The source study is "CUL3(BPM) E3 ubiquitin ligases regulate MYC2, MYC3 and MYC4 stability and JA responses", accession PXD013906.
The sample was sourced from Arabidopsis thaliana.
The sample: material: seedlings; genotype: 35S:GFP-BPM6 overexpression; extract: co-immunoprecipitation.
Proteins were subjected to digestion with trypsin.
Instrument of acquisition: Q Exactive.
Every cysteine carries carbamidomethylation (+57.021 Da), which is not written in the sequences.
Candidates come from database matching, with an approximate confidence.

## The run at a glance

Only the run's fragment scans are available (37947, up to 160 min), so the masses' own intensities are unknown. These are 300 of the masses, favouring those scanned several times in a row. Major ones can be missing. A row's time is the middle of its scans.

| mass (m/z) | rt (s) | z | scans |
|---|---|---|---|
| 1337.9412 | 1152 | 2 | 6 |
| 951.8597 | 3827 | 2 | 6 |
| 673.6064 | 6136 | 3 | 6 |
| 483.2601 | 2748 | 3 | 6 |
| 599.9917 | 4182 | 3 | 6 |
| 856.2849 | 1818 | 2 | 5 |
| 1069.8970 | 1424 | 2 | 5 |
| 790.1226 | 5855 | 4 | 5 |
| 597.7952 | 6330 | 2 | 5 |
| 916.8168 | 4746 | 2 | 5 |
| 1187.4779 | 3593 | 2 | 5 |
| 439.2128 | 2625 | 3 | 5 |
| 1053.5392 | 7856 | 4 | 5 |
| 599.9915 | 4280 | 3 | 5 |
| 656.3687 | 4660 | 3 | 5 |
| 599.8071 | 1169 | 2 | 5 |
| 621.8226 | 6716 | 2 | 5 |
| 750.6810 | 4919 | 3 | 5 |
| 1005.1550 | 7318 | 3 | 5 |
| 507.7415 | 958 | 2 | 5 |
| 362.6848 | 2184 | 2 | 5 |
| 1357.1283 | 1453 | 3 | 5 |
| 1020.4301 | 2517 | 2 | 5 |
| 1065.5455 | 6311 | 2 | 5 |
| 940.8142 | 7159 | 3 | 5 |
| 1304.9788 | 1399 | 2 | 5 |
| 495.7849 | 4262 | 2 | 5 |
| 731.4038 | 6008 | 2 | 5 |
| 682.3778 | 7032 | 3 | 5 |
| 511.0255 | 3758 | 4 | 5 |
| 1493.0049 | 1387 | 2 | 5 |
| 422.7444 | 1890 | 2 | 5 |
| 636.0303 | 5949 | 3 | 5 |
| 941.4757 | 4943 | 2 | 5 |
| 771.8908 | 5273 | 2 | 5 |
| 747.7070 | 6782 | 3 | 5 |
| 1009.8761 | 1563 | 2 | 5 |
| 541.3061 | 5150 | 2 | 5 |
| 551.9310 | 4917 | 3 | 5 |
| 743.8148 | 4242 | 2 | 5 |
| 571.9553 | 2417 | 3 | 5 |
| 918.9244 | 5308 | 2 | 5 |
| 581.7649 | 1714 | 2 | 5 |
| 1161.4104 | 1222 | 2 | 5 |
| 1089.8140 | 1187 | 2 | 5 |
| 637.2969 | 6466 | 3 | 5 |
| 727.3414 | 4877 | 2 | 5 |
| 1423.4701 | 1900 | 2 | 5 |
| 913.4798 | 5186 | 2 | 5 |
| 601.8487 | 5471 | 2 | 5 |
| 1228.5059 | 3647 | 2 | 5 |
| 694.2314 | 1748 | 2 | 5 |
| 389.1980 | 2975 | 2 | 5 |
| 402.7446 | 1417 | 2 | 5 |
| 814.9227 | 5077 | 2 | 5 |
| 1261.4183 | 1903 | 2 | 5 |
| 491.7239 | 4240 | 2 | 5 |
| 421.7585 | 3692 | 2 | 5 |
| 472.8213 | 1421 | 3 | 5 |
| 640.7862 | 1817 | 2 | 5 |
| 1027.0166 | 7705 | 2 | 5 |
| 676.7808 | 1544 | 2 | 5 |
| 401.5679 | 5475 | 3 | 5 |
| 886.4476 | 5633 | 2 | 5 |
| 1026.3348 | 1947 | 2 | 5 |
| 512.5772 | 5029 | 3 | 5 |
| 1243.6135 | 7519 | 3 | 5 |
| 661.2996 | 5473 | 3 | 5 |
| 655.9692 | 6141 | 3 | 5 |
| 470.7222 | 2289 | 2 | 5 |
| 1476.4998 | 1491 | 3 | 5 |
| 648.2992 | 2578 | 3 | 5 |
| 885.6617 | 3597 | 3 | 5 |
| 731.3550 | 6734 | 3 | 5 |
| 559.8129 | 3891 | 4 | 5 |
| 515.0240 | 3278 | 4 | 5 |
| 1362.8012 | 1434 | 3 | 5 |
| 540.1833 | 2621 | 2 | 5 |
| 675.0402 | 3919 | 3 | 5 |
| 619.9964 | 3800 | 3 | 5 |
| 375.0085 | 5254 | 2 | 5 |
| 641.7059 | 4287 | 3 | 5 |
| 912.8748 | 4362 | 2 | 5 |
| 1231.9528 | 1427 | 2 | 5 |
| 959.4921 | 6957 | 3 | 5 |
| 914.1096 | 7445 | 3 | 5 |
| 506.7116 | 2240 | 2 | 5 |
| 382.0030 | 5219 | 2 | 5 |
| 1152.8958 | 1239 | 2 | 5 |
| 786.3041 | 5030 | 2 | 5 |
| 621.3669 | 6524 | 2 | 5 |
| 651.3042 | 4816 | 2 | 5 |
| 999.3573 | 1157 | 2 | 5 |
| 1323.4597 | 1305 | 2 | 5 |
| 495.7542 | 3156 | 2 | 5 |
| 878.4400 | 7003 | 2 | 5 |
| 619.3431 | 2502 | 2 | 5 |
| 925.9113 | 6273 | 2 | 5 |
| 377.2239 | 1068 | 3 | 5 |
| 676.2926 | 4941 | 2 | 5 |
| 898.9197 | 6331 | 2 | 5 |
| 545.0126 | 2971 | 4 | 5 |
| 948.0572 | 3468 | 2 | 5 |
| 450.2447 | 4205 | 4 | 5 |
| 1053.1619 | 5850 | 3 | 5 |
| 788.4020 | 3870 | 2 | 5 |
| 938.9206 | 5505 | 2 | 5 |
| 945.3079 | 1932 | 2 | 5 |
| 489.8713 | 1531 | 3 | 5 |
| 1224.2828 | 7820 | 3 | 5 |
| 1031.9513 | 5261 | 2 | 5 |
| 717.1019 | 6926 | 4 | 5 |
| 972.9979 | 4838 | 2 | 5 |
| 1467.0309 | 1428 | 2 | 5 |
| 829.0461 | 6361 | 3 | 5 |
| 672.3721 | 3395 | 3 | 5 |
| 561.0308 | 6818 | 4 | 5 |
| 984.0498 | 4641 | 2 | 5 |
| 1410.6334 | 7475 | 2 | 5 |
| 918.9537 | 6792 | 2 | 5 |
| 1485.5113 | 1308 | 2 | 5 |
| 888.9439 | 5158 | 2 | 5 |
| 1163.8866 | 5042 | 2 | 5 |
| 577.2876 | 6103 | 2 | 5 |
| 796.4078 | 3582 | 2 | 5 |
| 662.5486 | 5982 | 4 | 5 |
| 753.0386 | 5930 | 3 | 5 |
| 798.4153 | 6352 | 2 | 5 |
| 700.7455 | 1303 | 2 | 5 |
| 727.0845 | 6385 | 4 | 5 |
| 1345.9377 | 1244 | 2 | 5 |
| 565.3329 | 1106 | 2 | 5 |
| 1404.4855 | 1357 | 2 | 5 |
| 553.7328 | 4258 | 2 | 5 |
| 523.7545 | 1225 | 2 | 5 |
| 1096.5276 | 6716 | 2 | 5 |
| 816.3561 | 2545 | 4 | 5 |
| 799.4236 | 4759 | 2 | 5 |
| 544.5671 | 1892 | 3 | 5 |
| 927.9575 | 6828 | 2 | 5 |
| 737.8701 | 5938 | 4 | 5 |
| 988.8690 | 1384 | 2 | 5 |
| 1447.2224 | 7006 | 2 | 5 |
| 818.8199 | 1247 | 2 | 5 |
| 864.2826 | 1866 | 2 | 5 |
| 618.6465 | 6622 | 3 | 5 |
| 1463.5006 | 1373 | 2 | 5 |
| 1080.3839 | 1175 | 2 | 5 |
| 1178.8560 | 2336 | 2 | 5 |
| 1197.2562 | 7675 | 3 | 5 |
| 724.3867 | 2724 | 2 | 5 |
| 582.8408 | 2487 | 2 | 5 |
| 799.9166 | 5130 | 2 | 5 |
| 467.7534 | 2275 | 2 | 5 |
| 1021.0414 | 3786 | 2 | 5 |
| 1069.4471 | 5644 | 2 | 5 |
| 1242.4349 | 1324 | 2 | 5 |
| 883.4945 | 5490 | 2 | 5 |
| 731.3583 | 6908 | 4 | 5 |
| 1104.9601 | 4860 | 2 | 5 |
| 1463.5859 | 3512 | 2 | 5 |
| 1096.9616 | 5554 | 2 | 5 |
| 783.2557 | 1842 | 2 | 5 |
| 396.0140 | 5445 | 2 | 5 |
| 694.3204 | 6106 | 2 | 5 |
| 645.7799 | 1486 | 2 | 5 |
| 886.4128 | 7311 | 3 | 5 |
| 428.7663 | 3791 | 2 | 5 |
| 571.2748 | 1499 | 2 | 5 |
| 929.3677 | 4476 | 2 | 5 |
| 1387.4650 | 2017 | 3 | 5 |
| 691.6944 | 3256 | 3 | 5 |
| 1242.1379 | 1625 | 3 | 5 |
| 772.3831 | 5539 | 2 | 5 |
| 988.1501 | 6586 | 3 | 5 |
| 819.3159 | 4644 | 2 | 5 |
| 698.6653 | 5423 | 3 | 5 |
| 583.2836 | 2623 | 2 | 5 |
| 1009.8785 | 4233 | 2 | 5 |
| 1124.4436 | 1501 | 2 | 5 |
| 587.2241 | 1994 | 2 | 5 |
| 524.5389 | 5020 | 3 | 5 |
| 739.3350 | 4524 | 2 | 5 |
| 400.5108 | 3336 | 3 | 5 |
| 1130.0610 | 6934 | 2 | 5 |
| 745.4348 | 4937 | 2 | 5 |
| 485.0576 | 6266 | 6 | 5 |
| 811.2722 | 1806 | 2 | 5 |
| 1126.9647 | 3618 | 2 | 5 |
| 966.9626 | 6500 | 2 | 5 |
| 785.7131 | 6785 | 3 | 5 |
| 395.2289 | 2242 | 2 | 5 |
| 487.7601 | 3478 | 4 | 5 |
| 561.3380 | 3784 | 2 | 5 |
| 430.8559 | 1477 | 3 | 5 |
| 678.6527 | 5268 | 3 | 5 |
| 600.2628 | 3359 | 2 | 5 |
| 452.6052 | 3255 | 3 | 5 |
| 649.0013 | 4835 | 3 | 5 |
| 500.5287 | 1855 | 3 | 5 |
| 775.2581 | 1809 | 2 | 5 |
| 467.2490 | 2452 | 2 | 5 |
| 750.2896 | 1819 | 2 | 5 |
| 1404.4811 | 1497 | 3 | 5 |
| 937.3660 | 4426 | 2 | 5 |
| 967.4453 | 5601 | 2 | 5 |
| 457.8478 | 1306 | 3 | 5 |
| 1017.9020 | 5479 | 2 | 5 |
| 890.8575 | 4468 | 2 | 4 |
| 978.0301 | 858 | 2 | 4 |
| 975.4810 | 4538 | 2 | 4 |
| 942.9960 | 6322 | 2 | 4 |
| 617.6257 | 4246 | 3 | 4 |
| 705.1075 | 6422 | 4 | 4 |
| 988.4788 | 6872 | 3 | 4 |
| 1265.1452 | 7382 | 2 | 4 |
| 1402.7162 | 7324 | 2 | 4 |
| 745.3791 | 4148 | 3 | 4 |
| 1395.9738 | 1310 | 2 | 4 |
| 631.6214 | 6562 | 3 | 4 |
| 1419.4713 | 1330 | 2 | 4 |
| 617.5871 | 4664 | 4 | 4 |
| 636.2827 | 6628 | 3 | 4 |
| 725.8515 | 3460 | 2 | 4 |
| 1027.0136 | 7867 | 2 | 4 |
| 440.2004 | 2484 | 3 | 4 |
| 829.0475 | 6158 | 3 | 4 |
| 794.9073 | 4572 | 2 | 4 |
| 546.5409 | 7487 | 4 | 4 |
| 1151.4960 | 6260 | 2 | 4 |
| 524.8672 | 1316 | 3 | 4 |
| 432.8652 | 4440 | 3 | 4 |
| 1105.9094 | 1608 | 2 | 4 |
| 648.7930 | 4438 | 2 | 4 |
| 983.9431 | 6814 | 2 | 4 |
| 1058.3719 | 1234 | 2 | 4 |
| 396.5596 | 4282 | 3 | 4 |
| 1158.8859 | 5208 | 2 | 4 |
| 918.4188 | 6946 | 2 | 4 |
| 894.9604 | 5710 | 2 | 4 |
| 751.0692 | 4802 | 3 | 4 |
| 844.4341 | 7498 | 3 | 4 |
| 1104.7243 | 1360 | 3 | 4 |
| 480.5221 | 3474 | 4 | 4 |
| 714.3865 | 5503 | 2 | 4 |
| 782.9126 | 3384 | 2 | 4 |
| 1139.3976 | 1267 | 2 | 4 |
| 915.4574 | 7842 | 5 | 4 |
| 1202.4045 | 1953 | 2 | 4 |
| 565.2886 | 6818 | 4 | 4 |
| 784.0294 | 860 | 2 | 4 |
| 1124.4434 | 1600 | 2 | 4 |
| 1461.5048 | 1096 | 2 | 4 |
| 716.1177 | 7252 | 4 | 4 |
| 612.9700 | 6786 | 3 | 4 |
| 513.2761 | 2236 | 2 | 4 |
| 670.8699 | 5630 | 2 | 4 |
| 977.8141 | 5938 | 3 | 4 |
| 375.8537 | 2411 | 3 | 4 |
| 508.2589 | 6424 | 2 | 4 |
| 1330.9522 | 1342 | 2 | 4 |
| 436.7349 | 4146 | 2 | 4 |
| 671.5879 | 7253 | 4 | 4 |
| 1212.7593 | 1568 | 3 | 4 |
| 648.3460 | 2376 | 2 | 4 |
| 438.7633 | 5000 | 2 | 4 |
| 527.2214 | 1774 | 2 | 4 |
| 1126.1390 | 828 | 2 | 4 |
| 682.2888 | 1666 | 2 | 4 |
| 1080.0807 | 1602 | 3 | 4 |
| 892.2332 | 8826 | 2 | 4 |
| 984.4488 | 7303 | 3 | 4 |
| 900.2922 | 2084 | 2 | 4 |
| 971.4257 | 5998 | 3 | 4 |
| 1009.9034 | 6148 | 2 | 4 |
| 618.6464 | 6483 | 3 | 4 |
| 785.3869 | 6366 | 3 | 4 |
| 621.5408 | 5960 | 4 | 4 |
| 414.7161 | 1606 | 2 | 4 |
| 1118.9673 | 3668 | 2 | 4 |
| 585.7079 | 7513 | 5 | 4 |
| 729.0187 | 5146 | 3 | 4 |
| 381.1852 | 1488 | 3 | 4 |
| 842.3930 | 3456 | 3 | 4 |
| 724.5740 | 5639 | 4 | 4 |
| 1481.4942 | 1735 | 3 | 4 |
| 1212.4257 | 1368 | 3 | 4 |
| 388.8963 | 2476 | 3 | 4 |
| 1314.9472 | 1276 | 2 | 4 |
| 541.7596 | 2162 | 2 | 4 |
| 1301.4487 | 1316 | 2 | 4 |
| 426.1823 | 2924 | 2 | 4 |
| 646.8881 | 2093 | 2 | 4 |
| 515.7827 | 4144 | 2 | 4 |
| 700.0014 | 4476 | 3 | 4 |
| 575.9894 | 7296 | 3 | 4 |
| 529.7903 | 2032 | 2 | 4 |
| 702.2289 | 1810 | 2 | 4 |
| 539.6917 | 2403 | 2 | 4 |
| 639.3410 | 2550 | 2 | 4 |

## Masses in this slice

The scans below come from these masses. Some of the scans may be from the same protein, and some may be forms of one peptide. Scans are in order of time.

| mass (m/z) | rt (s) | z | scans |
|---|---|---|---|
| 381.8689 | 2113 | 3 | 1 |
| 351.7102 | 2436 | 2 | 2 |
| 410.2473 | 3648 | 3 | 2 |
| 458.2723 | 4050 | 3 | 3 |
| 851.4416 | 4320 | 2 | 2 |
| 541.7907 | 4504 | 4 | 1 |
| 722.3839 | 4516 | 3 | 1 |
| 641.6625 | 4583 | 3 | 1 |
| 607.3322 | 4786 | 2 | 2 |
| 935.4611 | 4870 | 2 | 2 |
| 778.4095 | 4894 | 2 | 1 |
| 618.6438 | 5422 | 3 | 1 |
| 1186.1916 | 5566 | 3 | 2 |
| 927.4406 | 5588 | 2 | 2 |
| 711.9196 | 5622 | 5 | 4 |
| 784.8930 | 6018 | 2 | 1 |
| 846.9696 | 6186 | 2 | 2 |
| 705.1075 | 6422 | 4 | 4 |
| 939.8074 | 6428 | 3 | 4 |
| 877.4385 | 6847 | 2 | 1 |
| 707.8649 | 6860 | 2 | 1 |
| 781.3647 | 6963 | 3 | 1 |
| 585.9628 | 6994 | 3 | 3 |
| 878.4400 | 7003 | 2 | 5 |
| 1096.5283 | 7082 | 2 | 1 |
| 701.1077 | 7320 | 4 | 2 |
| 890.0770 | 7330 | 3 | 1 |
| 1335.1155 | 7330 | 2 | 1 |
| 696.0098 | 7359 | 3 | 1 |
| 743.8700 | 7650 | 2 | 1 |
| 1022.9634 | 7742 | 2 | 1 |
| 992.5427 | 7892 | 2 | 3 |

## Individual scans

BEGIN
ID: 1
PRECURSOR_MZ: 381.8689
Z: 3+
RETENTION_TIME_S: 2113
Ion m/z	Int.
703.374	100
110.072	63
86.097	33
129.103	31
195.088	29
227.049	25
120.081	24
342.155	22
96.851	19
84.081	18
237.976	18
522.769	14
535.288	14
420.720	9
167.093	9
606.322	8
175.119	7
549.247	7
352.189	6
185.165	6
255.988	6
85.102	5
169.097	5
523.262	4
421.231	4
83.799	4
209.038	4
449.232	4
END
Fragment ions: 175.119 y1 +R; 535.288 y5; 606.322 y6 +A; 703.374 y7 +P; 352.189 y7^2+; 420.720 y8^2+ +H; 449.232 y9^2+ +G; 522.769 y10^2+ +F; 167.093 int GH-28; 169.097 int PA; 195.088 int GH; 342.155 int FGH; 110.072 imm(H); 120.081 imm(F)
Possible sequences:
* VFGHPASTATR, high, 99%
From: Glutathione S-transferase F6 (GSTF6, P42760) (or a close relative)

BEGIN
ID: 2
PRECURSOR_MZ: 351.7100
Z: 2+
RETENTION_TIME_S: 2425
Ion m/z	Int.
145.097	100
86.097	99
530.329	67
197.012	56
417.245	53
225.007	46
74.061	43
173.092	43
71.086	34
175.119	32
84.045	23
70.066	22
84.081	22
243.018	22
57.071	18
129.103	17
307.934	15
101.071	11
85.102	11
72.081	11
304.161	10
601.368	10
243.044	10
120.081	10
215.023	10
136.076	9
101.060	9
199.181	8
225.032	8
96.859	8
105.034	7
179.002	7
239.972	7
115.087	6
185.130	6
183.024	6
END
Fragment ions: 530.329 y5; 601.368 y6 +A; 173.092 b2 +TA; 129.103 y1-18; 74.061 a1; 145.097 a2; 70.066 imm(P); 84.081 imm(K-17)
Possible sequences:
* TATGPKK, medium, 75%
From: Ribonuclease III domain-containing protein RNC1, chloroplastic (RNC1, Q9SZV0), if the peptide is right

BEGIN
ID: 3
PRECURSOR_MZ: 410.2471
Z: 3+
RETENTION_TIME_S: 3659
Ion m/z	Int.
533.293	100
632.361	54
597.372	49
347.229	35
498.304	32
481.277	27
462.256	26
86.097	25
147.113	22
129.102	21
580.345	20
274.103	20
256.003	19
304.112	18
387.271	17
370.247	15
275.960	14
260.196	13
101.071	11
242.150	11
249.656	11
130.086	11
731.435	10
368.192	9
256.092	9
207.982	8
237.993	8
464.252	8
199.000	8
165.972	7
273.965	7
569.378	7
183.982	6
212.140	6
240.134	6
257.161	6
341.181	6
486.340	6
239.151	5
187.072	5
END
Fragment ions: 147.113 y1 +K; 260.196 y2 +L; 347.229 y3 +S; 462.256 y4 +D; 533.293 y5 +A; 632.361 y6 +V; 731.435 y7 +V; 257.161 b2 +KQ; 370.247 b3 +L; 498.304 b4 +Q; 249.656 b4^2+; 597.372 b5 +V; 129.102 y1-18; 130.086 y1-17; 239.151 b2-18; 240.134 b2-17; 481.277 b4-17; 580.345 b5-17; 569.378 a5; 187.072 int AD; 242.150 int QL; 256.092 int ADS-18; 274.103 int ADS; 86.097 imm(L/I); 101.071 imm(Q)
Possible sequences:
* KQLQVVADSLK, high, 99%
From: Photosynthetic NDH subunit of lumenal location 1, chloroplastic (PNSL1, O80634)

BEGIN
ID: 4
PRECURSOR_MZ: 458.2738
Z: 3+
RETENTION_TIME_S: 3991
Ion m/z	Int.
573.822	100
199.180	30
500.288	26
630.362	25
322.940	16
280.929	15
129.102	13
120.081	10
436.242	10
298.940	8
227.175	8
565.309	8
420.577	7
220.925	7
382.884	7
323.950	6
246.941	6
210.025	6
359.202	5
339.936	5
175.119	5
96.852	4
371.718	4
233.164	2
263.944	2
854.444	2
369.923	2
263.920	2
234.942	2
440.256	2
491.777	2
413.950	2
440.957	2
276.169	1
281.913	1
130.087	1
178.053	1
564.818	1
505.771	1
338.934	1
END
Fragment ions: 175.119 y1 +R; 359.202 y3 +PS; 371.718 y6^2+ +NLR; 436.242 y7^2+ +E; 500.288 y8^2+ +K; 573.822 y9^2+ +F; 382.884 y9^3+; 630.362 y10^2+ +L; 420.577 y10^3+; 227.175 b2 +LL; 854.444 y7-17; 491.777 y8-17^2+; 564.818 y9-18^2+; 565.309 y9-17^2+; 199.180 a2; 276.169 int FK; 120.081 imm(F)
Possible sequences:
* LLFKENLRPSR, high, 99%
From: NAD(P)H-quinone oxidoreductase subunit 1, chloroplastic (ndhA, Q37165)

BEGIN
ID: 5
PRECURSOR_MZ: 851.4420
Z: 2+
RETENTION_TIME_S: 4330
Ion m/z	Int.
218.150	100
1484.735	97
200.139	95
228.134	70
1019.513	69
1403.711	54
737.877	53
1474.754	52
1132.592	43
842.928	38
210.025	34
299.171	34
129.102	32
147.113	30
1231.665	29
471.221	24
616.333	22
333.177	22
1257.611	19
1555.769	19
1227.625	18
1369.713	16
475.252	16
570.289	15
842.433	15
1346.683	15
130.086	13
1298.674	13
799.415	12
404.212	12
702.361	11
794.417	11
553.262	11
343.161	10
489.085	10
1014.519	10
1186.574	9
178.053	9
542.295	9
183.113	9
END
Fragment ions: 147.113 y1 +K; 218.150 y2 +A; 333.177 y3 +D; 404.212 y4 +A; 475.252 y5 +A; 1019.513 y10; 1132.592 y11 +I; 1231.665 y12 +V; 616.333 y12^2+; 1346.683 y13 +D; 1403.711 y14 +G; 702.361 y14^2+; 1474.754 y15 +A; 737.877 y15^2+; 794.417 y16^2+ +L; 228.134 b2 +NL; 299.171 b3 +A; 471.221 b5 +GD; 570.289 b6 +V; 1227.625 b12; 1298.674 b13 +A; 1369.713 b14 +A; 1484.735 b15 +D; 1555.769 b16 +A; 129.102 y1-18; 130.086 y1-17; 553.262 b6-17; 200.139 a2; 542.295 a6; 842.433 parent-18^2+; 842.928 parent-17^2+; 343.161 int AGDV
Possible sequences:
* NLAGDVIGTRTEAADAK, high, 99%
From: Chlorophyll a-b binding protein CP29.1, chloroplastic (LHCB4.1, Q07473)

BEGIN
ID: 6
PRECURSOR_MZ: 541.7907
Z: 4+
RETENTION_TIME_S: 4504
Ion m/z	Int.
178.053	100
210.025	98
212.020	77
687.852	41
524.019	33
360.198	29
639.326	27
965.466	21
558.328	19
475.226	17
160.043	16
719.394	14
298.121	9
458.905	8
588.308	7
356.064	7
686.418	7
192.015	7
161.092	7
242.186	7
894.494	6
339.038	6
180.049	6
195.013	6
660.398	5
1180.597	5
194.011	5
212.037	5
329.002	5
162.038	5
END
Fragment ions: 360.198 y3 +QGR; 475.226 y4 +D; 588.308 y5 +I; 965.466 y8 +FET; 1180.597 y10 +SK; 639.326 y11^2+ +P; 687.852 y12^2+ +P; 458.905 y12^3+; 242.186 b2 +LK; 558.328 b5-17
Possible sequences:
* LKAVYNTPPSKFETIDQGR, fairly high, 90%
From: Photosynthetic NDH subunit of subcomplex B 2, chloroplastic (PNSB2, Q94AQ8)

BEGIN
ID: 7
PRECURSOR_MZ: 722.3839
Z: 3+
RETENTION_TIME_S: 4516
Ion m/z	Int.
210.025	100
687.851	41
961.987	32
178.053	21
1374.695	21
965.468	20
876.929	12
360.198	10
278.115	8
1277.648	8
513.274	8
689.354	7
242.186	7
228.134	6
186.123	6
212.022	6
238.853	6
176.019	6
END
Fragment ions: 360.198 y3 +QGR; 689.354 y6 +TID; 965.468 y8 +FE; 1277.648 y11 +PSK; 1374.695 y12 +P; 687.851 y12^2+; 876.929 y15^2+ +YNT; 961.987 y17^2+ +AV; 242.186 b2 +LK; 278.115 int YN
Possible sequences:
* LKAVYNTPPSKFETIDQGR selected as M+1, fairly high, 90%
From: Photosynthetic NDH subunit of subcomplex B 2, chloroplastic (PNSB2, Q94AQ8)

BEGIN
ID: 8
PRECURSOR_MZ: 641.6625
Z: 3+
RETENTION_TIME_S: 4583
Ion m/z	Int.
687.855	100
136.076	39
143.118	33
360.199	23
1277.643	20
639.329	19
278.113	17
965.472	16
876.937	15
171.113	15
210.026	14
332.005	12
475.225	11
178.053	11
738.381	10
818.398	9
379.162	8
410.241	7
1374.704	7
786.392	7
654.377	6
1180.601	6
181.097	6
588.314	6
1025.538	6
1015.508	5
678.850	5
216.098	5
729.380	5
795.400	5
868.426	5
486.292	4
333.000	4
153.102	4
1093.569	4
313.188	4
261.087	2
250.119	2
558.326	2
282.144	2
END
Compared with scan 6, the neutral mass is about 241.17 Da lighter. Shared peaks include scan 6's y3, y4, y5, y8, y10, y11^2+ and y12^2+.
Fragment ions: 360.199 y3 +QGR; 475.225 y4 +D; 588.314 y5 +I; 818.398 y7 +ET; 965.472 y8 +F; 1093.569 y9 +K; 1180.601 y10 +S; 1277.643 y11 +P; 639.329 y11^2+; 1374.704 y12 +P; 687.855 y12^2+; 738.381 y13^2+ +T; 795.400 y14^2+ +N; 876.937 y15^2+ +Y; 171.113 b2 +AV; 678.850 y12-18^2+; 729.380 y13-18^2+; 786.392 y14-18^2+; 868.426 y15-17^2+; 153.102 b2-18; 143.118 a2; 216.098 int NT; 250.119 int YN-28; 278.113 int YN; 282.144 int PPS; 313.188 int PSK; 379.162 int YNT; 410.241 int PPSK; 136.076 imm(Y)
Possible sequences:
* AVYNTPPSKFETIDQGR, fairly high, 90%
From: Photosynthetic NDH subunit of subcomplex B 2, chloroplastic (PNSB2, Q94AQ8)

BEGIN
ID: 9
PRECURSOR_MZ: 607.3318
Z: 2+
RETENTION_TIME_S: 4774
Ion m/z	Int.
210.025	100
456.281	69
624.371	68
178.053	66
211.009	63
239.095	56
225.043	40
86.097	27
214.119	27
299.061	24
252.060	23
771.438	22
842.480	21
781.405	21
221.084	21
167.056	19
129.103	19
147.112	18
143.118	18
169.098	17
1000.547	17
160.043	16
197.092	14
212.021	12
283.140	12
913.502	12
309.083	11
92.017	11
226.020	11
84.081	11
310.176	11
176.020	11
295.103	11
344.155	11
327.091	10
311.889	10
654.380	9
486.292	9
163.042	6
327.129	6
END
Fragment ions: no assignments
Possible sequences: no confident match

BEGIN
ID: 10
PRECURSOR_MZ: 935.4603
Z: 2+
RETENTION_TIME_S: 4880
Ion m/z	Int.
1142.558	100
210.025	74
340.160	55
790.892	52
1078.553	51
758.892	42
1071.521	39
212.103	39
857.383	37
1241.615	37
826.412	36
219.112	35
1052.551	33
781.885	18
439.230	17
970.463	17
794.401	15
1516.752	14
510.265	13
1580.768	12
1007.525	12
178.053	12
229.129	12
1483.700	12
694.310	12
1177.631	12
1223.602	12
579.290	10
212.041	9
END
Fragment ions: 579.290 y4; 694.310 y5 +D; 857.383 y6 +Y; 970.463 y7 +I; 1071.521 y8 +T; 1142.558 y9 +A; 1241.615 y10 +V; 1483.700 y12 +NQ; 1580.768 y13 +P; 790.892 y13^2+; 826.412 y14^2+ +A; 219.112 b2 +FA; 1078.553 y9-64; 1223.602 y10-18; 758.892 y13-64^2+; 781.885 y13-18^2+; 212.103 int PN; 340.160 int PNQ; 439.230 int PNQV; 510.265 int PNQVA
Possible sequences:
* FAAPNQVATIYDM[Oxidation]KER, high, 99%
From: Photosynthetic NDH subunit of lumenal location 1, chloroplastic (PNSL1, O80634)

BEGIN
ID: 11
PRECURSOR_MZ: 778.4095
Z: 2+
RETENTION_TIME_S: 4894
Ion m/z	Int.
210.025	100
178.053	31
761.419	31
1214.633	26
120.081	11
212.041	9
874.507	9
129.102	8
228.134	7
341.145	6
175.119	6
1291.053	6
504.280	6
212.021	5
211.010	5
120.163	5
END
Fragment ions: 175.119 y1 +R; 504.280 y4 +SIE; 761.419 y7 +AVS; 874.507 y8 +I; 1214.633 y11 +PNE; 228.134 b2 +LN; 341.145 int PNE
Possible sequences:
* LNNPNEIAVSSIER, fairly high, 90%
From: Protein TIC 214 (TIC214, P56785)

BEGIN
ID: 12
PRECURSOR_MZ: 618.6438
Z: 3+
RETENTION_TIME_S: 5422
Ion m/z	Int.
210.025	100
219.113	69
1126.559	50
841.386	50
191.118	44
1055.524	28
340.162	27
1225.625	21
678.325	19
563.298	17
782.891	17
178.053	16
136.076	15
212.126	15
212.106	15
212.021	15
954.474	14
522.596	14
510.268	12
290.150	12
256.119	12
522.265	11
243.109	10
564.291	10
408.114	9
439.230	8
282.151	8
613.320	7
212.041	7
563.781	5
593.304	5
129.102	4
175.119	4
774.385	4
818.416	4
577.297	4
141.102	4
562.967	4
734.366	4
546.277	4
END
Relative to scan 10, this peptide measures about 16.00 Da lighter. Shared peaks include scan 10's b2. Moved by the same mass: that scan's y4 to 563.298, y5 to 678.325, y6 to 841.386, y7 to 954.474, y8 to 1055.524.
Fragment ions: 175.119 y1 +R; 563.298 y4 +MKE; 282.151 y4^2+; 678.325 y5 +D; 841.386 y6 +Y; 954.474 y7 +I; 1055.524 y8 +T; 1126.559 y9 +A; 563.781 y9^2+; 1225.625 y10 +V; 613.320 y10^2+; 734.366 y12^2+ +NQ; 782.891 y13^2+ +P; 522.265 y13^3+; 818.416 y14^2+ +A; 219.113 b2 +FA; 290.150 b3 +A; 546.277 y4-17; 774.385 y13-17^2+; 191.118 a2; 243.109 int NQ; 340.162 int PNQ; 439.230 int PNQV; 510.268 int PNQVA; 136.076 imm(Y); 522.596 y13^3+ 13C
Possible sequences:
* FAAPNQVATIYDMKER, high, 99%
From: Photosynthetic NDH subunit of lumenal location 1, chloroplastic (PNSL1, O80634)

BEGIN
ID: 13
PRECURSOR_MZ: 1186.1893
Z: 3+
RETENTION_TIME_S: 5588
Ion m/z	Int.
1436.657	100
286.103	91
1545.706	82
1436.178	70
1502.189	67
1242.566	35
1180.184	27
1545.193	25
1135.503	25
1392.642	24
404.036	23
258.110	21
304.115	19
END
Fragment ions: 1135.503 y18^2+; 1242.566 y20^2+ +TL; 1436.657 y24^2+; 1502.189 y25^2+ +M; 1545.706 y26^2+ +S; 304.115 b3 +DST; 286.103 b3-18; 1180.184 parent-18^3+
Possible sequences:
* DSTYSMSSTLTLTKDEYERHN[Deamidated]SYTCEATHK, low, 45%

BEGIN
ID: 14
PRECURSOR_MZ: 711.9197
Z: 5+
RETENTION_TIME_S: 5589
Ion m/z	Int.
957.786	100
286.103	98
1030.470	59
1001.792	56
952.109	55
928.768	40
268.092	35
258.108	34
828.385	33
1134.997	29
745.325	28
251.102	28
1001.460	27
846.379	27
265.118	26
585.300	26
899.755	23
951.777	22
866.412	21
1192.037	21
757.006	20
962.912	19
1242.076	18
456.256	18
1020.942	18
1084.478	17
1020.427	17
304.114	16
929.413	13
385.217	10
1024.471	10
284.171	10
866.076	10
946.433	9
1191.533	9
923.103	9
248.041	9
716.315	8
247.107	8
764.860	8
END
Fragment ions: 284.171 y2 +HK; 385.217 y3 +T; 456.256 y4 +A; 585.300 y5 +E; 745.325 y6 +C; 846.379 y7 +T; 962.912 y15^2+; 1020.427 y16^2+ +D; 1084.478 y17^2+ +K; 1134.997 y18^2+ +T; 757.006 y18^3+; 1191.533 y19^2+ +L; 1242.076 y20^2+ +T; 828.385 y20^3+; 866.076 y21^3+ +L; 899.755 y22^3+ +T; 928.768 y23^3+ +S; 957.786 y24^3+ +S; 1001.460 y25^3+ +M; 1030.470 y26^3+ +S; 304.114 b3 +DST; 286.103 b3-18; 247.107 int TY-18; 251.102 int YS; 265.118 int TY; 866.412 y21^3+ 13C; 1001.792 y25^3+ 13C; 1192.037 y19^2+ 13C
Possible sequences:
* DSTYSMSSTLTLTKDEYERHNSYTCEATHK, high, 99%

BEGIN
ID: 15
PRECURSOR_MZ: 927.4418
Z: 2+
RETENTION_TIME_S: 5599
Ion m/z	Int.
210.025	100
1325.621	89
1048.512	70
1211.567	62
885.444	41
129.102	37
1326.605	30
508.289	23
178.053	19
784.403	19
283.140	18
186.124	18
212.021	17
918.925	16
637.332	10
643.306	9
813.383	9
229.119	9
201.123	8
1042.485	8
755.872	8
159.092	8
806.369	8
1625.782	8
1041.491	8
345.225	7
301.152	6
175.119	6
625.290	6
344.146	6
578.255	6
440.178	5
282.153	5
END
Fragment ions: 175.119 y1 +R; 345.225 y3 +GL; 508.289 y4 +Y; 637.332 y5 +E; 784.403 y6 +F; 885.444 y7 +T; 1048.512 y8 +Y; 1211.567 y9 +Y; 1325.621 y10 +N; 755.872 y12^2+ +GK; 813.383 y13^2+ +D; 229.119 b2 +VE; 344.146 b3 +D; 643.306 b6 +GKN; 806.369 b7 +Y; 625.290 b6-18; 201.123 a2; 918.925 parent-17^2+; 186.124 int GK; 301.152 int DGK
Possible sequences:
* VEDGKNYYTFEYGLR, high, 99%
From: Photosynthetic NDH subunit of lumenal location 1, chloroplastic (PNSL1, O80634)

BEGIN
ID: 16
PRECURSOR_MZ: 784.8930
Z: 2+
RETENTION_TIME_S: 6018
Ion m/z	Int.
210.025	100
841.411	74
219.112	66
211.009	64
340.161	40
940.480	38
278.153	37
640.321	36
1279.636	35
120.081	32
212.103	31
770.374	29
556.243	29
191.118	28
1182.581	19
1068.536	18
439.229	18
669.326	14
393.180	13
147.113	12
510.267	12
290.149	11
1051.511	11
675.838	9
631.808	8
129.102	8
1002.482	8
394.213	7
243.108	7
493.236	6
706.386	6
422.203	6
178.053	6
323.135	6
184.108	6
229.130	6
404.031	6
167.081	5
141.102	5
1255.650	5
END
Relative to scan 12, the neutral mass is about 285.14 Da lighter. The peaks in common include that scan's b2 and b3. Shifted by that mass: that scan's y4 to 278.153 (y2 here), y5 to 393.180 (y3 here), y6 to 556.243 (y4 here), y7 to 669.326 (y5 here), y8 to 770.374 (y6 here).
Fragment ions: 147.113 y1 +K; 278.153 y2 +M; 393.180 y3 +D; 556.243 y4 +Y; 669.326 y5 +I; 770.374 y6 +T; 841.411 y7 +A; 940.480 y8 +V; 1068.536 y9 +Q; 1182.581 y10 +N; 1279.636 y11 +P; 640.321 y11^2+; 675.838 y12^2+ +A; 219.112 b2 +FA; 290.149 b3 +A; 129.102 y1-18; 1051.511 y9-17; 631.808 y11-17^2+; 191.118 a2; 184.108 int PN-28; 212.103 int PN; 243.108 int NQ; 340.161 int PNQ; 439.229 int PNQV; 510.267 int PNQVA; 120.081 imm(F)
Possible sequences:
* FAAPNQVATIYDMK, high, 99%
From: Photosynthetic NDH subunit of lumenal location 1, chloroplastic (PNSL1, O80634)

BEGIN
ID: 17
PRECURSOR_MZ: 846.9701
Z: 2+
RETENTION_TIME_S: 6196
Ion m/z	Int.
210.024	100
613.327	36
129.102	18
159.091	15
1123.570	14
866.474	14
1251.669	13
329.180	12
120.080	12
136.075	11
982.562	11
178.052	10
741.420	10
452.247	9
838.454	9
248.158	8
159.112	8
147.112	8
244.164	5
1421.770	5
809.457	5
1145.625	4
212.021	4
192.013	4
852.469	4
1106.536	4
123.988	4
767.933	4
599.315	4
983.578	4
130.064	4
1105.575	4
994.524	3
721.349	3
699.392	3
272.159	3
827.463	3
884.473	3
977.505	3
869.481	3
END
Fragment ions: 147.112 y1 +K; 248.158 y2 +T; 452.247 y4 +GF; 599.315 y5 +F; 809.457 y7 +PL; 866.474 y8 +G; 994.524 y9 +Q; 1123.570 y10 +E; 1251.669 y11 +K; 1421.770 y13 +GL; 767.933 y14^2+ +L; 272.159 b3 +SAL; 329.180 b4 +G; 699.392 b7 +LKE; 827.463 b8 +Q; 884.473 b9 +G; 129.102 y1-18; 977.505 y9-17; 1105.575 y10-18; 1106.536 y10-17; 244.164 a3; 838.454 parent-17^2+; 120.080 imm(F)
Possible sequences:
* SALGLKEQGPLFGFTK, high, 99%
From: Photosystem II 22 kDa protein, chloroplastic (PSBS, Q9XF91)

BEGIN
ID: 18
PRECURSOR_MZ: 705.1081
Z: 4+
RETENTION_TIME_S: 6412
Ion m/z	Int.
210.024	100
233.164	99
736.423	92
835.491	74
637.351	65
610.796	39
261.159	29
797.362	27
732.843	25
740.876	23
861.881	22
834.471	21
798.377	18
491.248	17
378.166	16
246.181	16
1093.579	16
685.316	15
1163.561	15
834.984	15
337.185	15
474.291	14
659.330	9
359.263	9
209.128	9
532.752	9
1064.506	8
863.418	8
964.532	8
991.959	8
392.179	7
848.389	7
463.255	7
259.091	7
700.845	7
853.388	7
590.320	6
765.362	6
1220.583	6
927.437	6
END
Fragment ions: 246.181 y2 +VK; 359.263 y3 +L; 474.291 y4 +D; 637.351 y5 +Y; 736.423 y6 +V; 835.491 y7 +V; 964.532 y8 +E; 1093.579 y9 +E; 261.159 b2 +FI; 740.876 b13^2+; 927.437 b16^2+ +PM[Oxidation]E; 991.959 b17^2+ +E; 1163.561 b20-18^2+; 233.164 a2; 700.845 parent-17^4+; 259.091 int EE; 378.166 int VYD; 392.179 int YDL; 491.248 int EVVY; 685.316 int PTEKND
Possible sequences:
* FIPTEKNDIHEVGPM[Oxidation]EEVVYDLVK, fairly high, 90%
From: Photosynthetic NDH subunit of lumenal location 1, chloroplastic (PNSL1, O80634)

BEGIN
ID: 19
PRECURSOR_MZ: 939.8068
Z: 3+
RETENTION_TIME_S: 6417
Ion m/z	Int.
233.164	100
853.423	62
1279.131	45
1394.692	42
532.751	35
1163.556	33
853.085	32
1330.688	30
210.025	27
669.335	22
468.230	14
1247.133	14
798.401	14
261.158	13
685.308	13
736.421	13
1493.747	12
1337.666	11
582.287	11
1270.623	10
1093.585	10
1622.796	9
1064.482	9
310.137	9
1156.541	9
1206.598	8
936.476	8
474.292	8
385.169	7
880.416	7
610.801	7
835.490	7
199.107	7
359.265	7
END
The same neutral mass as scan 18, at another charge and at about the same time. Shared peaks include scan 18's b2, y3, y4, y6, y7 and y9.
Fragment ions: 359.265 y3 +LVK; 474.292 y4 +D; 736.421 y6 +VY; 835.490 y7 +V; 1093.585 y9 +EE; 1337.666 y11 +PM[Oxidation]; 669.335 y11^2+; 1394.692 y12 +G; 1493.747 y13 +V; 1622.796 y14 +E; 1279.131 y22^2+; 853.085 y22^3+; 261.158 b2 +FI; 1330.688 y12-64; 1247.133 y22-64^2+; 1270.623 y22-17^2+; 1163.556 b20-18^2+; 233.164 a2; 199.107 int PT; 853.423 y22^3+ 13C
Possible sequences:
* FIPTEKNDIHEVGPM[Oxidation]EEVVYDLVK, fairly high, 90%
From: Photosynthetic NDH subunit of lumenal location 1, chloroplastic (PNSL1, O80634)

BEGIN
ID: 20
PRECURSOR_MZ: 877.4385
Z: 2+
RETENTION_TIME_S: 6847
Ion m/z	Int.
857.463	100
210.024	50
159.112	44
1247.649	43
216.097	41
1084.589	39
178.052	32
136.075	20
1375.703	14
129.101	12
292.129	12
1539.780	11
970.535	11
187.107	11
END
Fragment ions: 857.463 y7; 970.535 y8 +L; 1084.589 y9 +N; 1247.649 y10 +Y; 1375.703 y11 +Q; 216.097 b2 +SQ; 292.129 int QY; 136.075 imm(Y)
Possible sequences:
* SQYQYNLPQISWAR, fairly high, 90%
From: Protein TIC 214 (TIC214, P56785)

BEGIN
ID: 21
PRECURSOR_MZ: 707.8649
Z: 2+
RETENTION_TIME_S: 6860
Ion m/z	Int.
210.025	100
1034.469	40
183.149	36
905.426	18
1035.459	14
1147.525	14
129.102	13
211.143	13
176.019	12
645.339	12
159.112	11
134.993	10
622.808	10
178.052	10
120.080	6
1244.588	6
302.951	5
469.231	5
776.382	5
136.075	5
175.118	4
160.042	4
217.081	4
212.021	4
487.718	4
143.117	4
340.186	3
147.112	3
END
Fragment ions: 175.118 y1 +R; 645.339 y5; 776.382 y6 +M; 905.426 y7 +E; 1034.469 y8 +E; 622.808 y10^2+ +PI; 143.117 a2; 340.186 int PIE; 469.231 int PIEE
Possible sequences:
* GIPIEEMGQVWR, high, 99%
From: Sugar transport protein 1 (STP1, P23586)

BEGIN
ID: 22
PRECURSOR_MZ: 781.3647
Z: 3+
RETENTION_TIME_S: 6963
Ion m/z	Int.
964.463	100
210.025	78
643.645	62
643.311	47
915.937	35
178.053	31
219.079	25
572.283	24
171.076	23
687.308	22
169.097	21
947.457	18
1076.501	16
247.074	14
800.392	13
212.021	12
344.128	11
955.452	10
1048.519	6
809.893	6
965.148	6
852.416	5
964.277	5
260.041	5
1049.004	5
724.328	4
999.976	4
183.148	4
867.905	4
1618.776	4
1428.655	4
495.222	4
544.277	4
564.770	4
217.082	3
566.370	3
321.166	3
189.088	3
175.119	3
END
Fragment ions: 175.119 y1 +R; 572.283 y4 +SYF; 687.308 y5 +D; 800.392 y6 +I; 947.457 y7 +F; 1076.501 y8 +E; 1618.776 y13; 809.893 y13^2+; 915.937 y15^2+ +PD; 964.463 y16^2+ +P; 999.976 y17^2+ +A; 1048.519 y18^2+ +P; 247.074 b2 +DM; 344.128 b3 +P; 955.452 y16-18^2+; 219.079 a2; 169.097 int PA; 495.222 int PPDGQ
Possible sequences:
* DMPAPPDGQTQKEFIDSYFR, high, 99%
From: Hyperosmolality-gated Ca2+ permeable channel 3.1 (OSCA3.1, Q9C8G5)

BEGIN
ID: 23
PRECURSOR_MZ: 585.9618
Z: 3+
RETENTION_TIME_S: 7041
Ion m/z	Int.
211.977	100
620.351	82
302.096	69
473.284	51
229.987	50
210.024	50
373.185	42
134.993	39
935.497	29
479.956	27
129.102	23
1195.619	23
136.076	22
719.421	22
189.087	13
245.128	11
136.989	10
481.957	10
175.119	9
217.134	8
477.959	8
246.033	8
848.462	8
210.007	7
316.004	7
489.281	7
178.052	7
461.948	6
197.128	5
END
Fragment ions: 175.119 y1 +R; 473.284 y4 +GLQ; 620.351 y5 +F; 719.421 y6 +V; 848.462 y7 +E; 935.497 y8 +S; 1195.619 y10 +PY; 189.087 b2 +ST; 373.185 int PFQ; 136.076 imm(Y)
Possible sequences:
* STPFQPYSEVFGLQR, medium, 65%
* STPFQPYSEVFGIQR, very low, 30%
Leucine and isoleucine cannot be told apart here.
From: Chlorophyll a-b binding protein CP29.1, chloroplastic (LHCB4.1, Q07473) (or a close relative)

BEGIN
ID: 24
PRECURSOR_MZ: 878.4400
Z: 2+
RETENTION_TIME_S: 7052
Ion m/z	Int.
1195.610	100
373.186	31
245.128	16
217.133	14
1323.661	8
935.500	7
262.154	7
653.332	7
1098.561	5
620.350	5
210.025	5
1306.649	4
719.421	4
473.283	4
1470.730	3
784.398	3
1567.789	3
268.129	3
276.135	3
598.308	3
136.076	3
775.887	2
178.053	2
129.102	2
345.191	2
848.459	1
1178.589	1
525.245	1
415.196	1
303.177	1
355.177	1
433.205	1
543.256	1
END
Fragment ions: 303.177 y2 +QR; 473.283 y4 +GL; 620.350 y5 +F; 719.421 y6 +V; 848.459 y7 +E; 935.500 y8 +S; 1098.561 y9 +Y; 1195.610 y10 +P; 598.308 y10^2+; 1323.661 y11 +Q; 1470.730 y12 +F; 1567.789 y13 +P; 784.398 y13^2+; 433.205 b4; 1178.589 y10-17; 1306.649 y11-17; 653.332 y11-18^2+; 775.887 y13-17^2+; 268.129 b3-18; 415.196 b4-18; 543.256 b5-18; 217.133 int PF-28; 245.128 int PF; 276.135 int FQ; 373.186 int PFQ; 136.076 imm(Y)
Possible sequences:
* STPFQPYSEVFGLQR, medium, 65%
* STPFQPYSEVFGIQR, very low, 30%
Leucine and isoleucine cannot be told apart here.
From: Chlorophyll a-b binding protein CP29.1, chloroplastic (LHCB4.1, Q07473) (or a close relative)

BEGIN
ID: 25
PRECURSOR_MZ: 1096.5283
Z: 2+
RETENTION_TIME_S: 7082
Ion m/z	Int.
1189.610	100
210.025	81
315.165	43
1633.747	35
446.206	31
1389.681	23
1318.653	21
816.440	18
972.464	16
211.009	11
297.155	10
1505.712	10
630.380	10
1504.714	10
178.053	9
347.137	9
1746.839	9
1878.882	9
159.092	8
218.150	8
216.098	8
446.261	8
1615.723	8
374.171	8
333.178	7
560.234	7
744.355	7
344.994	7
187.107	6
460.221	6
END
Fragment ions: 218.150 y2 +AK; 333.178 y3 +D; 446.261 y4 +L; 630.380 y6 +AL; 816.440 y8 +GE; 1189.610 y11 +PFE; 1318.653 y12 +E; 1389.681 y13 +A; 1504.714 y14 +D; 1633.747 y15 +E; 1746.839 y16 +I; 187.107 b2 +VS; 315.165 b3 +Q; 446.206 b4 +M; 744.355 y14-17^2+; 297.155 b3-18; 216.098 int SQ; 347.137 int SQM; 374.171 int MIE; 460.221 int SQMI; 560.234 int PFEGE; 1505.712 y14 13C
Possible sequences:
* VSQMIEDAEPFEGEALLDAK, high, 99%
From: Probable elongation factor 1-gamma 2 (At1g57720, Q9FVT2) (or a close relative)

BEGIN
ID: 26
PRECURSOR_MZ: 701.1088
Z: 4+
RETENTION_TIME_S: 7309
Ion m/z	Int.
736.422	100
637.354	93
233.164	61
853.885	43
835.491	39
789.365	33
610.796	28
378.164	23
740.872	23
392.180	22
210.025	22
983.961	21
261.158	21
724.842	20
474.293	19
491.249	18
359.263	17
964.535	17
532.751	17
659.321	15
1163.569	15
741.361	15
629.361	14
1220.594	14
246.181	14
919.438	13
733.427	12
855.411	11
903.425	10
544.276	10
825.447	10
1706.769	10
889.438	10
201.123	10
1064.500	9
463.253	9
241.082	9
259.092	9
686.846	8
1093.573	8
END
Against scan 19, this peptide measures about 15.99 Da lighter. Shared peaks include that scan's b2, y3, y4, y6, y7 and y9.
Fragment ions: 246.181 y2 +VK; 359.263 y3 +L; 474.293 y4 +D; 637.354 y5 +Y; 736.422 y6 +V; 835.491 y7 +V; 964.535 y8 +E; 1093.573 y9 +E; 261.158 b2 +FI; 740.872 b13^2+; 919.438 b16^2+ +PME; 983.961 b17^2+ +E; 1163.569 y20-17^2+; 233.164 a2; 241.082 int EE-18; 259.092 int EE; 378.164 int VYD; 392.180 int YDL; 491.249 int EVVY
Possible sequences:
* FIPTEKNDIHEVGPMEEVVYDLVK, fairly high, 90%
From: Photosynthetic NDH subunit of lumenal location 1, chloroplastic (PNSL1, O80634)

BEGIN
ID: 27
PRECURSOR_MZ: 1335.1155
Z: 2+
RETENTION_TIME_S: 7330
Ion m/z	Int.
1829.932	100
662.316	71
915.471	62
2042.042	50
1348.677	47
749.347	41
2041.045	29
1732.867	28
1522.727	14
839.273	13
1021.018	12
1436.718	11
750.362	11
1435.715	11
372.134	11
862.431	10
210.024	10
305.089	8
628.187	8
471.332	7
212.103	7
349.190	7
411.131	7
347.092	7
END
Fragment ions: 349.190 y3 +AMK; 662.316 y6 +PSE; 749.347 y7 +S; 862.431 y8 +L; 1348.677 y12; 1435.715 y13 +S; 1522.727 y14 +S; 1732.867 y16 +PL; 1829.932 y17 +P; 915.471 y17^2+; 2041.045 y19 +PN; 1021.018 y19^2+; 305.089 b3 +GCS; 628.187 b5 +YC; 839.273 b7 +PN; 212.103 int PN; 372.134 int CPN; 411.131 int CSY; 1436.718 y13 13C; 2042.042 y19 13C
Possible sequences:
* GCSYCPNPPLSSPFELLSPSEAMK selected as M+1, fairly high, 90%
From: Photosynthetic NDH subunit of subcomplex B 2, chloroplastic (PNSB2, Q94AQ8)

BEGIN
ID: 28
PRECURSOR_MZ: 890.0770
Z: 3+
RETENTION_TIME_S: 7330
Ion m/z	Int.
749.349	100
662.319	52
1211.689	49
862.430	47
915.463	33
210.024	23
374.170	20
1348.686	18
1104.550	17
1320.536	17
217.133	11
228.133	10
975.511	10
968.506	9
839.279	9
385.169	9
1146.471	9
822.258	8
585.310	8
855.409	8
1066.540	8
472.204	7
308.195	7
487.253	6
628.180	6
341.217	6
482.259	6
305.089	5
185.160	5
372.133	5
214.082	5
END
Fragment ions: 662.319 y6; 749.349 y7 +S; 862.430 y8 +L; 975.511 y9 +L; 1104.550 y10 +E; 1348.686 y12 +PF; 915.463 y17^2+; 305.089 b3 +GCS; 628.180 b5 +YC; 839.279 b7 +PN; 1146.471 b10 +PPL; 1320.536 b12 +SS; 822.258 b7-17; 308.195 int PPL; 372.133 int CPN; 374.170 int PFE; 385.169 int PSEA; 482.259 int PPLSS; 487.253 int PFEL
Possible sequences:
* GCSYCPNPPLSSPFELLSPSEAMK, fairly high, 90%
From: Photosynthetic NDH subunit of subcomplex B 2, chloroplastic (PNSB2, Q94AQ8)

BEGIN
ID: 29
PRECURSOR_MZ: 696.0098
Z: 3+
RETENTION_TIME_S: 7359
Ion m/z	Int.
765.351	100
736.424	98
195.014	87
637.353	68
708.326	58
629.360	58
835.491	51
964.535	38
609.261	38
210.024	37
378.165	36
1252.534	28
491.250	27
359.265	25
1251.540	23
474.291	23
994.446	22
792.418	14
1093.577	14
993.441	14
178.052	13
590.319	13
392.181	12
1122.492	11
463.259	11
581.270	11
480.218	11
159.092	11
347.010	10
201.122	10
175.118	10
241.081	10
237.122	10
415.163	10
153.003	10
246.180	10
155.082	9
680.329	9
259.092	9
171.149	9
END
Compared with scan 26, this peptide measures about 715.40 Da lighter. Shared peaks include that scan's y2, y3, y4, y5, y6, y7, y8 and y9.
Fragment ions: 246.180 y2 +VK; 359.265 y3 +L; 474.291 y4 +D; 637.353 y5 +Y; 736.424 y6 +V; 835.491 y7 +V; 964.535 y8 +E; 1093.577 y9 +E; 480.218 b4; 609.261 b5 +E; 708.326 b6 +V; 765.351 b7 +G; 993.441 b9 +PM; 1122.492 b10 +E; 1251.540 b11 +E; 581.270 a5; 155.082 int GP; 241.081 int EE-18; 259.092 int EE; 378.165 int VYD; 392.181 int YDL; 415.163 int GPME; 491.250 int EVVY; 1252.534 b11 13C
Possible sequences:
* NDIHEVGPMEEVVYDLVK, high, 99%
From: Photosynthetic NDH subunit of lumenal location 1, chloroplastic (PNSL1, O80634)

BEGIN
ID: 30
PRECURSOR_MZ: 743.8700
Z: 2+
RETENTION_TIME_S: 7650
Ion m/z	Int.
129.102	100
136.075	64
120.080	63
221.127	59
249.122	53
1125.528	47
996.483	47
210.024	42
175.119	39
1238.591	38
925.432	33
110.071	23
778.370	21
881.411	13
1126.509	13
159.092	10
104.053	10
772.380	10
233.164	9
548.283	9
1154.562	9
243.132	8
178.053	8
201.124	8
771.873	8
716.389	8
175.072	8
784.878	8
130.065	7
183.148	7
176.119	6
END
Fragment ions: 175.119 y1 +R; 548.283 y4 +IME; 778.370 y6 +TE; 925.432 y7 +F; 996.483 y8 +A; 1125.528 y9 +E; 1238.591 y10 +I; 249.122 b2 +TF; 221.127 a2; 243.132 int IE; 104.053 imm(M); 120.080 imm(F)
Possible sequences:
* TFIEAFTEIMER, high, 99%
From: AIG2-like protein B (AIG2LB, Q9FIX1)

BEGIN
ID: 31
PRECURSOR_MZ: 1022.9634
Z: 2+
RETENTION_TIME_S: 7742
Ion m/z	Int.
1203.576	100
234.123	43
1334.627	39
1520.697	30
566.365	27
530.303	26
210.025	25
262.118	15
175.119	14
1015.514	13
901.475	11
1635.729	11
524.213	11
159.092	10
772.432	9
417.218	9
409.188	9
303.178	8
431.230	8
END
Fragment ions: 175.119 y1 +R; 303.178 y2 +Q; 417.218 y3 +N; 530.303 y4 +L; 772.432 y6 +EI; 901.475 y7 +E; 1015.514 y8 +N; 1203.576 y10 +GM; 1334.627 y11 +M; 1520.697 y12 +W; 1635.729 y13 +D; 262.118 b2 +NF; 409.188 b3 +F; 524.213 b4 +D; 234.123 a2; 159.092 imm(W)
Possible sequences:
* NFFDWMGMNEEILNQR selected as M+1, high, 99%
From: Protein TIC 214 (TIC214, P56785)

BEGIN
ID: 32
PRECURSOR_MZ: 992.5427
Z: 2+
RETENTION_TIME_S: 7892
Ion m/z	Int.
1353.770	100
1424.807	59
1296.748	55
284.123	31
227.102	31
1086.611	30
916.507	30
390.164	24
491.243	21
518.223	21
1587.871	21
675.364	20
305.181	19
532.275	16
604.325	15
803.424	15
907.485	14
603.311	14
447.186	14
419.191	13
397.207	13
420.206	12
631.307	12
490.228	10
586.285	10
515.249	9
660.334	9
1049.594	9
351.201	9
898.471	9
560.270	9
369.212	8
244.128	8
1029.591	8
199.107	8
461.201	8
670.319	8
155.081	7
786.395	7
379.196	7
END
Fragment ions: 305.181 y3 +GTK; 420.206 y4 +D; 491.243 y5 +A; 604.325 y6 +L; 675.364 y7 +A; 803.424 y8 +Q; 916.507 y9 +L; 1029.591 y10 +I; 1086.611 y11 +G; 1296.748 y13 +PL; 1353.770 y14 +G; 1424.807 y15 +A; 1587.871 y16 +Y; 907.485 y18^2+ +PE; 397.207 b4; 560.270 b5 +Y; 631.307 b6 +A; 898.471 b9 +GPL; 786.395 y8-17; 379.196 b4-18; 670.319 b7-18; 369.212 a4; 532.275 a5; 603.311 a6; 155.081 int GP; 199.107 int PE-28; 227.102 int PE; 284.123 int GPE; 390.164 int PEY; 447.186 int GPEY; 461.201 int PEYA; 518.223 int PEYAG
Possible sequences:
* IGPEYAGPLGILQALADGTK, high, 99%
From: NAD(P)H-quinone oxidoreductase subunit 1, chloroplastic (ndhA, Q37165)

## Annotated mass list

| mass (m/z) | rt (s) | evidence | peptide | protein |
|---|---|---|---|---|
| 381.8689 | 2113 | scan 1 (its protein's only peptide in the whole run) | VFGHPASTATR | GSTF6 (or a close relative) (rests on one peptide) |
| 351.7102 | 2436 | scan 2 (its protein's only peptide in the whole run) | TATGPKK (uncertain) | RNC1, if the peptide is right (rests on one peptide) |
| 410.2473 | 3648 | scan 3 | KQLQVVADSLK | PNSL1 |
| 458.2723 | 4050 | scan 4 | LLFKENLRPSR | ndhA |
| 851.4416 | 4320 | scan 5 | NLAGDVIGTRTEAADAK | LHCB4.1 |
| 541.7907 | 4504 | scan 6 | LKAVYNTPPSKFETIDQGR | PNSB2 |
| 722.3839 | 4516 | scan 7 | LKAVYNTPPSKFETIDQGR selected as M+1 | PNSB2 |
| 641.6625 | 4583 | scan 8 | AVYNTPPSKFETIDQGR | PNSB2 |
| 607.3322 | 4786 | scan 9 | no label | - |
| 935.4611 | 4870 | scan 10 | FAAPNQVATIYDM[Oxidation]KER | PNSL1 |
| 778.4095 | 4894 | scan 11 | LNNPNEIAVSSIER | TIC214 |
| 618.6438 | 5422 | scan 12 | FAAPNQVATIYDMKER | PNSL1 |
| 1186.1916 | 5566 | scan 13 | DSTYSMSSTLTLTKDEYERHN[Deamidated]SYTCEATHK (only a guess) | - |
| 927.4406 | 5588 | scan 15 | VEDGKNYYTFEYGLR | PNSL1 |
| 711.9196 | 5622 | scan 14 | DSTYSMSSTLTLTKDEYERHNSYTCEATHK | - |
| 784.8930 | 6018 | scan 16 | FAAPNQVATIYDMK | PNSL1 |
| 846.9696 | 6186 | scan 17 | SALGLKEQGPLFGFTK | PSBS |
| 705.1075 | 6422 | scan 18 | FIPTEKNDIHEVGPM[Oxidation]EEVVYDLVK | PNSL1 |
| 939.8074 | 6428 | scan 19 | FIPTEKNDIHEVGPM[Oxidation]EEVVYDLVK | PNSL1 |
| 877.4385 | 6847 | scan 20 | SQYQYNLPQISWAR | TIC214 |
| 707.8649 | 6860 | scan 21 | GIPIEEMGQVWR | STP1 |
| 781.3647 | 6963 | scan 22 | DMPAPPDGQTQKEFIDSYFR | OSCA3.1 |
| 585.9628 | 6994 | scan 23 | STPFQPYSEVFGLQR (I or L uncertain) | LHCB4.1 (or a close relative) |
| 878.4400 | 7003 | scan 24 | STPFQPYSEVFGLQR (I or L uncertain) | LHCB4.1 (or a close relative) |
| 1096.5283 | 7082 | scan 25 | VSQMIEDAEPFEGEALLDAK | At1g57720 (or a close relative) |
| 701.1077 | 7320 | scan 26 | FIPTEKNDIHEVGPMEEVVYDLVK | PNSL1 |
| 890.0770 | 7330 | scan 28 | GCSYCPNPPLSSPFELLSPSEAMK | PNSB2 |
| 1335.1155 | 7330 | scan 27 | GCSYCPNPPLSSPFELLSPSEAMK selected as M+1 | PNSB2 |
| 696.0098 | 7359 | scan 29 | NDIHEVGPMEEVVYDLVK | PNSL1 |
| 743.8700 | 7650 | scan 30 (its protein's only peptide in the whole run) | TFIEAFTEIMER | AIG2LB (rests on one peptide) |
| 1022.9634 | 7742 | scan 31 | NFFDWMGMNEEILNQR selected as M+1 | TIC214 |
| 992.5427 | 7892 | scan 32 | IGPEYAGPLGILQALADGTK | ndhA |

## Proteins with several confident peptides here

- Scans 3, 10, 12, 15, 16, 18, 19, 26 and 29: 6 peptides of Photosynthetic NDH subunit of lumenal location 1, chloroplastic (PNSL1, O80634). These scans cover residues 132-155, 158-188 and 224-234 of its 238 residues.
- Scans 4 and 32: 2 peptides of NAD(P)H-quinone oxidoreductase subunit 1, chloroplastic (ndhA, Q37165). These scans cover residues 62-92 of its 360 residues.
- Scans 5, 23 and 24: 2 peptides of Chlorophyll a-b binding protein CP29.1, chloroplastic (LHCB4.1, Q07473). These scans cover residues 104-135 of its 290 residues. 1 of the peptides could also come from a close relative.
- Scans 6, 7, 8, 27 and 28: 3 peptides of Photosynthetic NDH subunit of subcomplex B 2, chloroplastic (PNSB2, Q94AQ8). These scans cover residues 200-223 and 267-285 of its 348 residues.
- Scans 11, 20 and 31: 3 peptides of Protein TIC 214 (TIC214, P56785). These scans cover residues 1223-1236, 1396-1411 and 1572-1585 of its 1786 residues.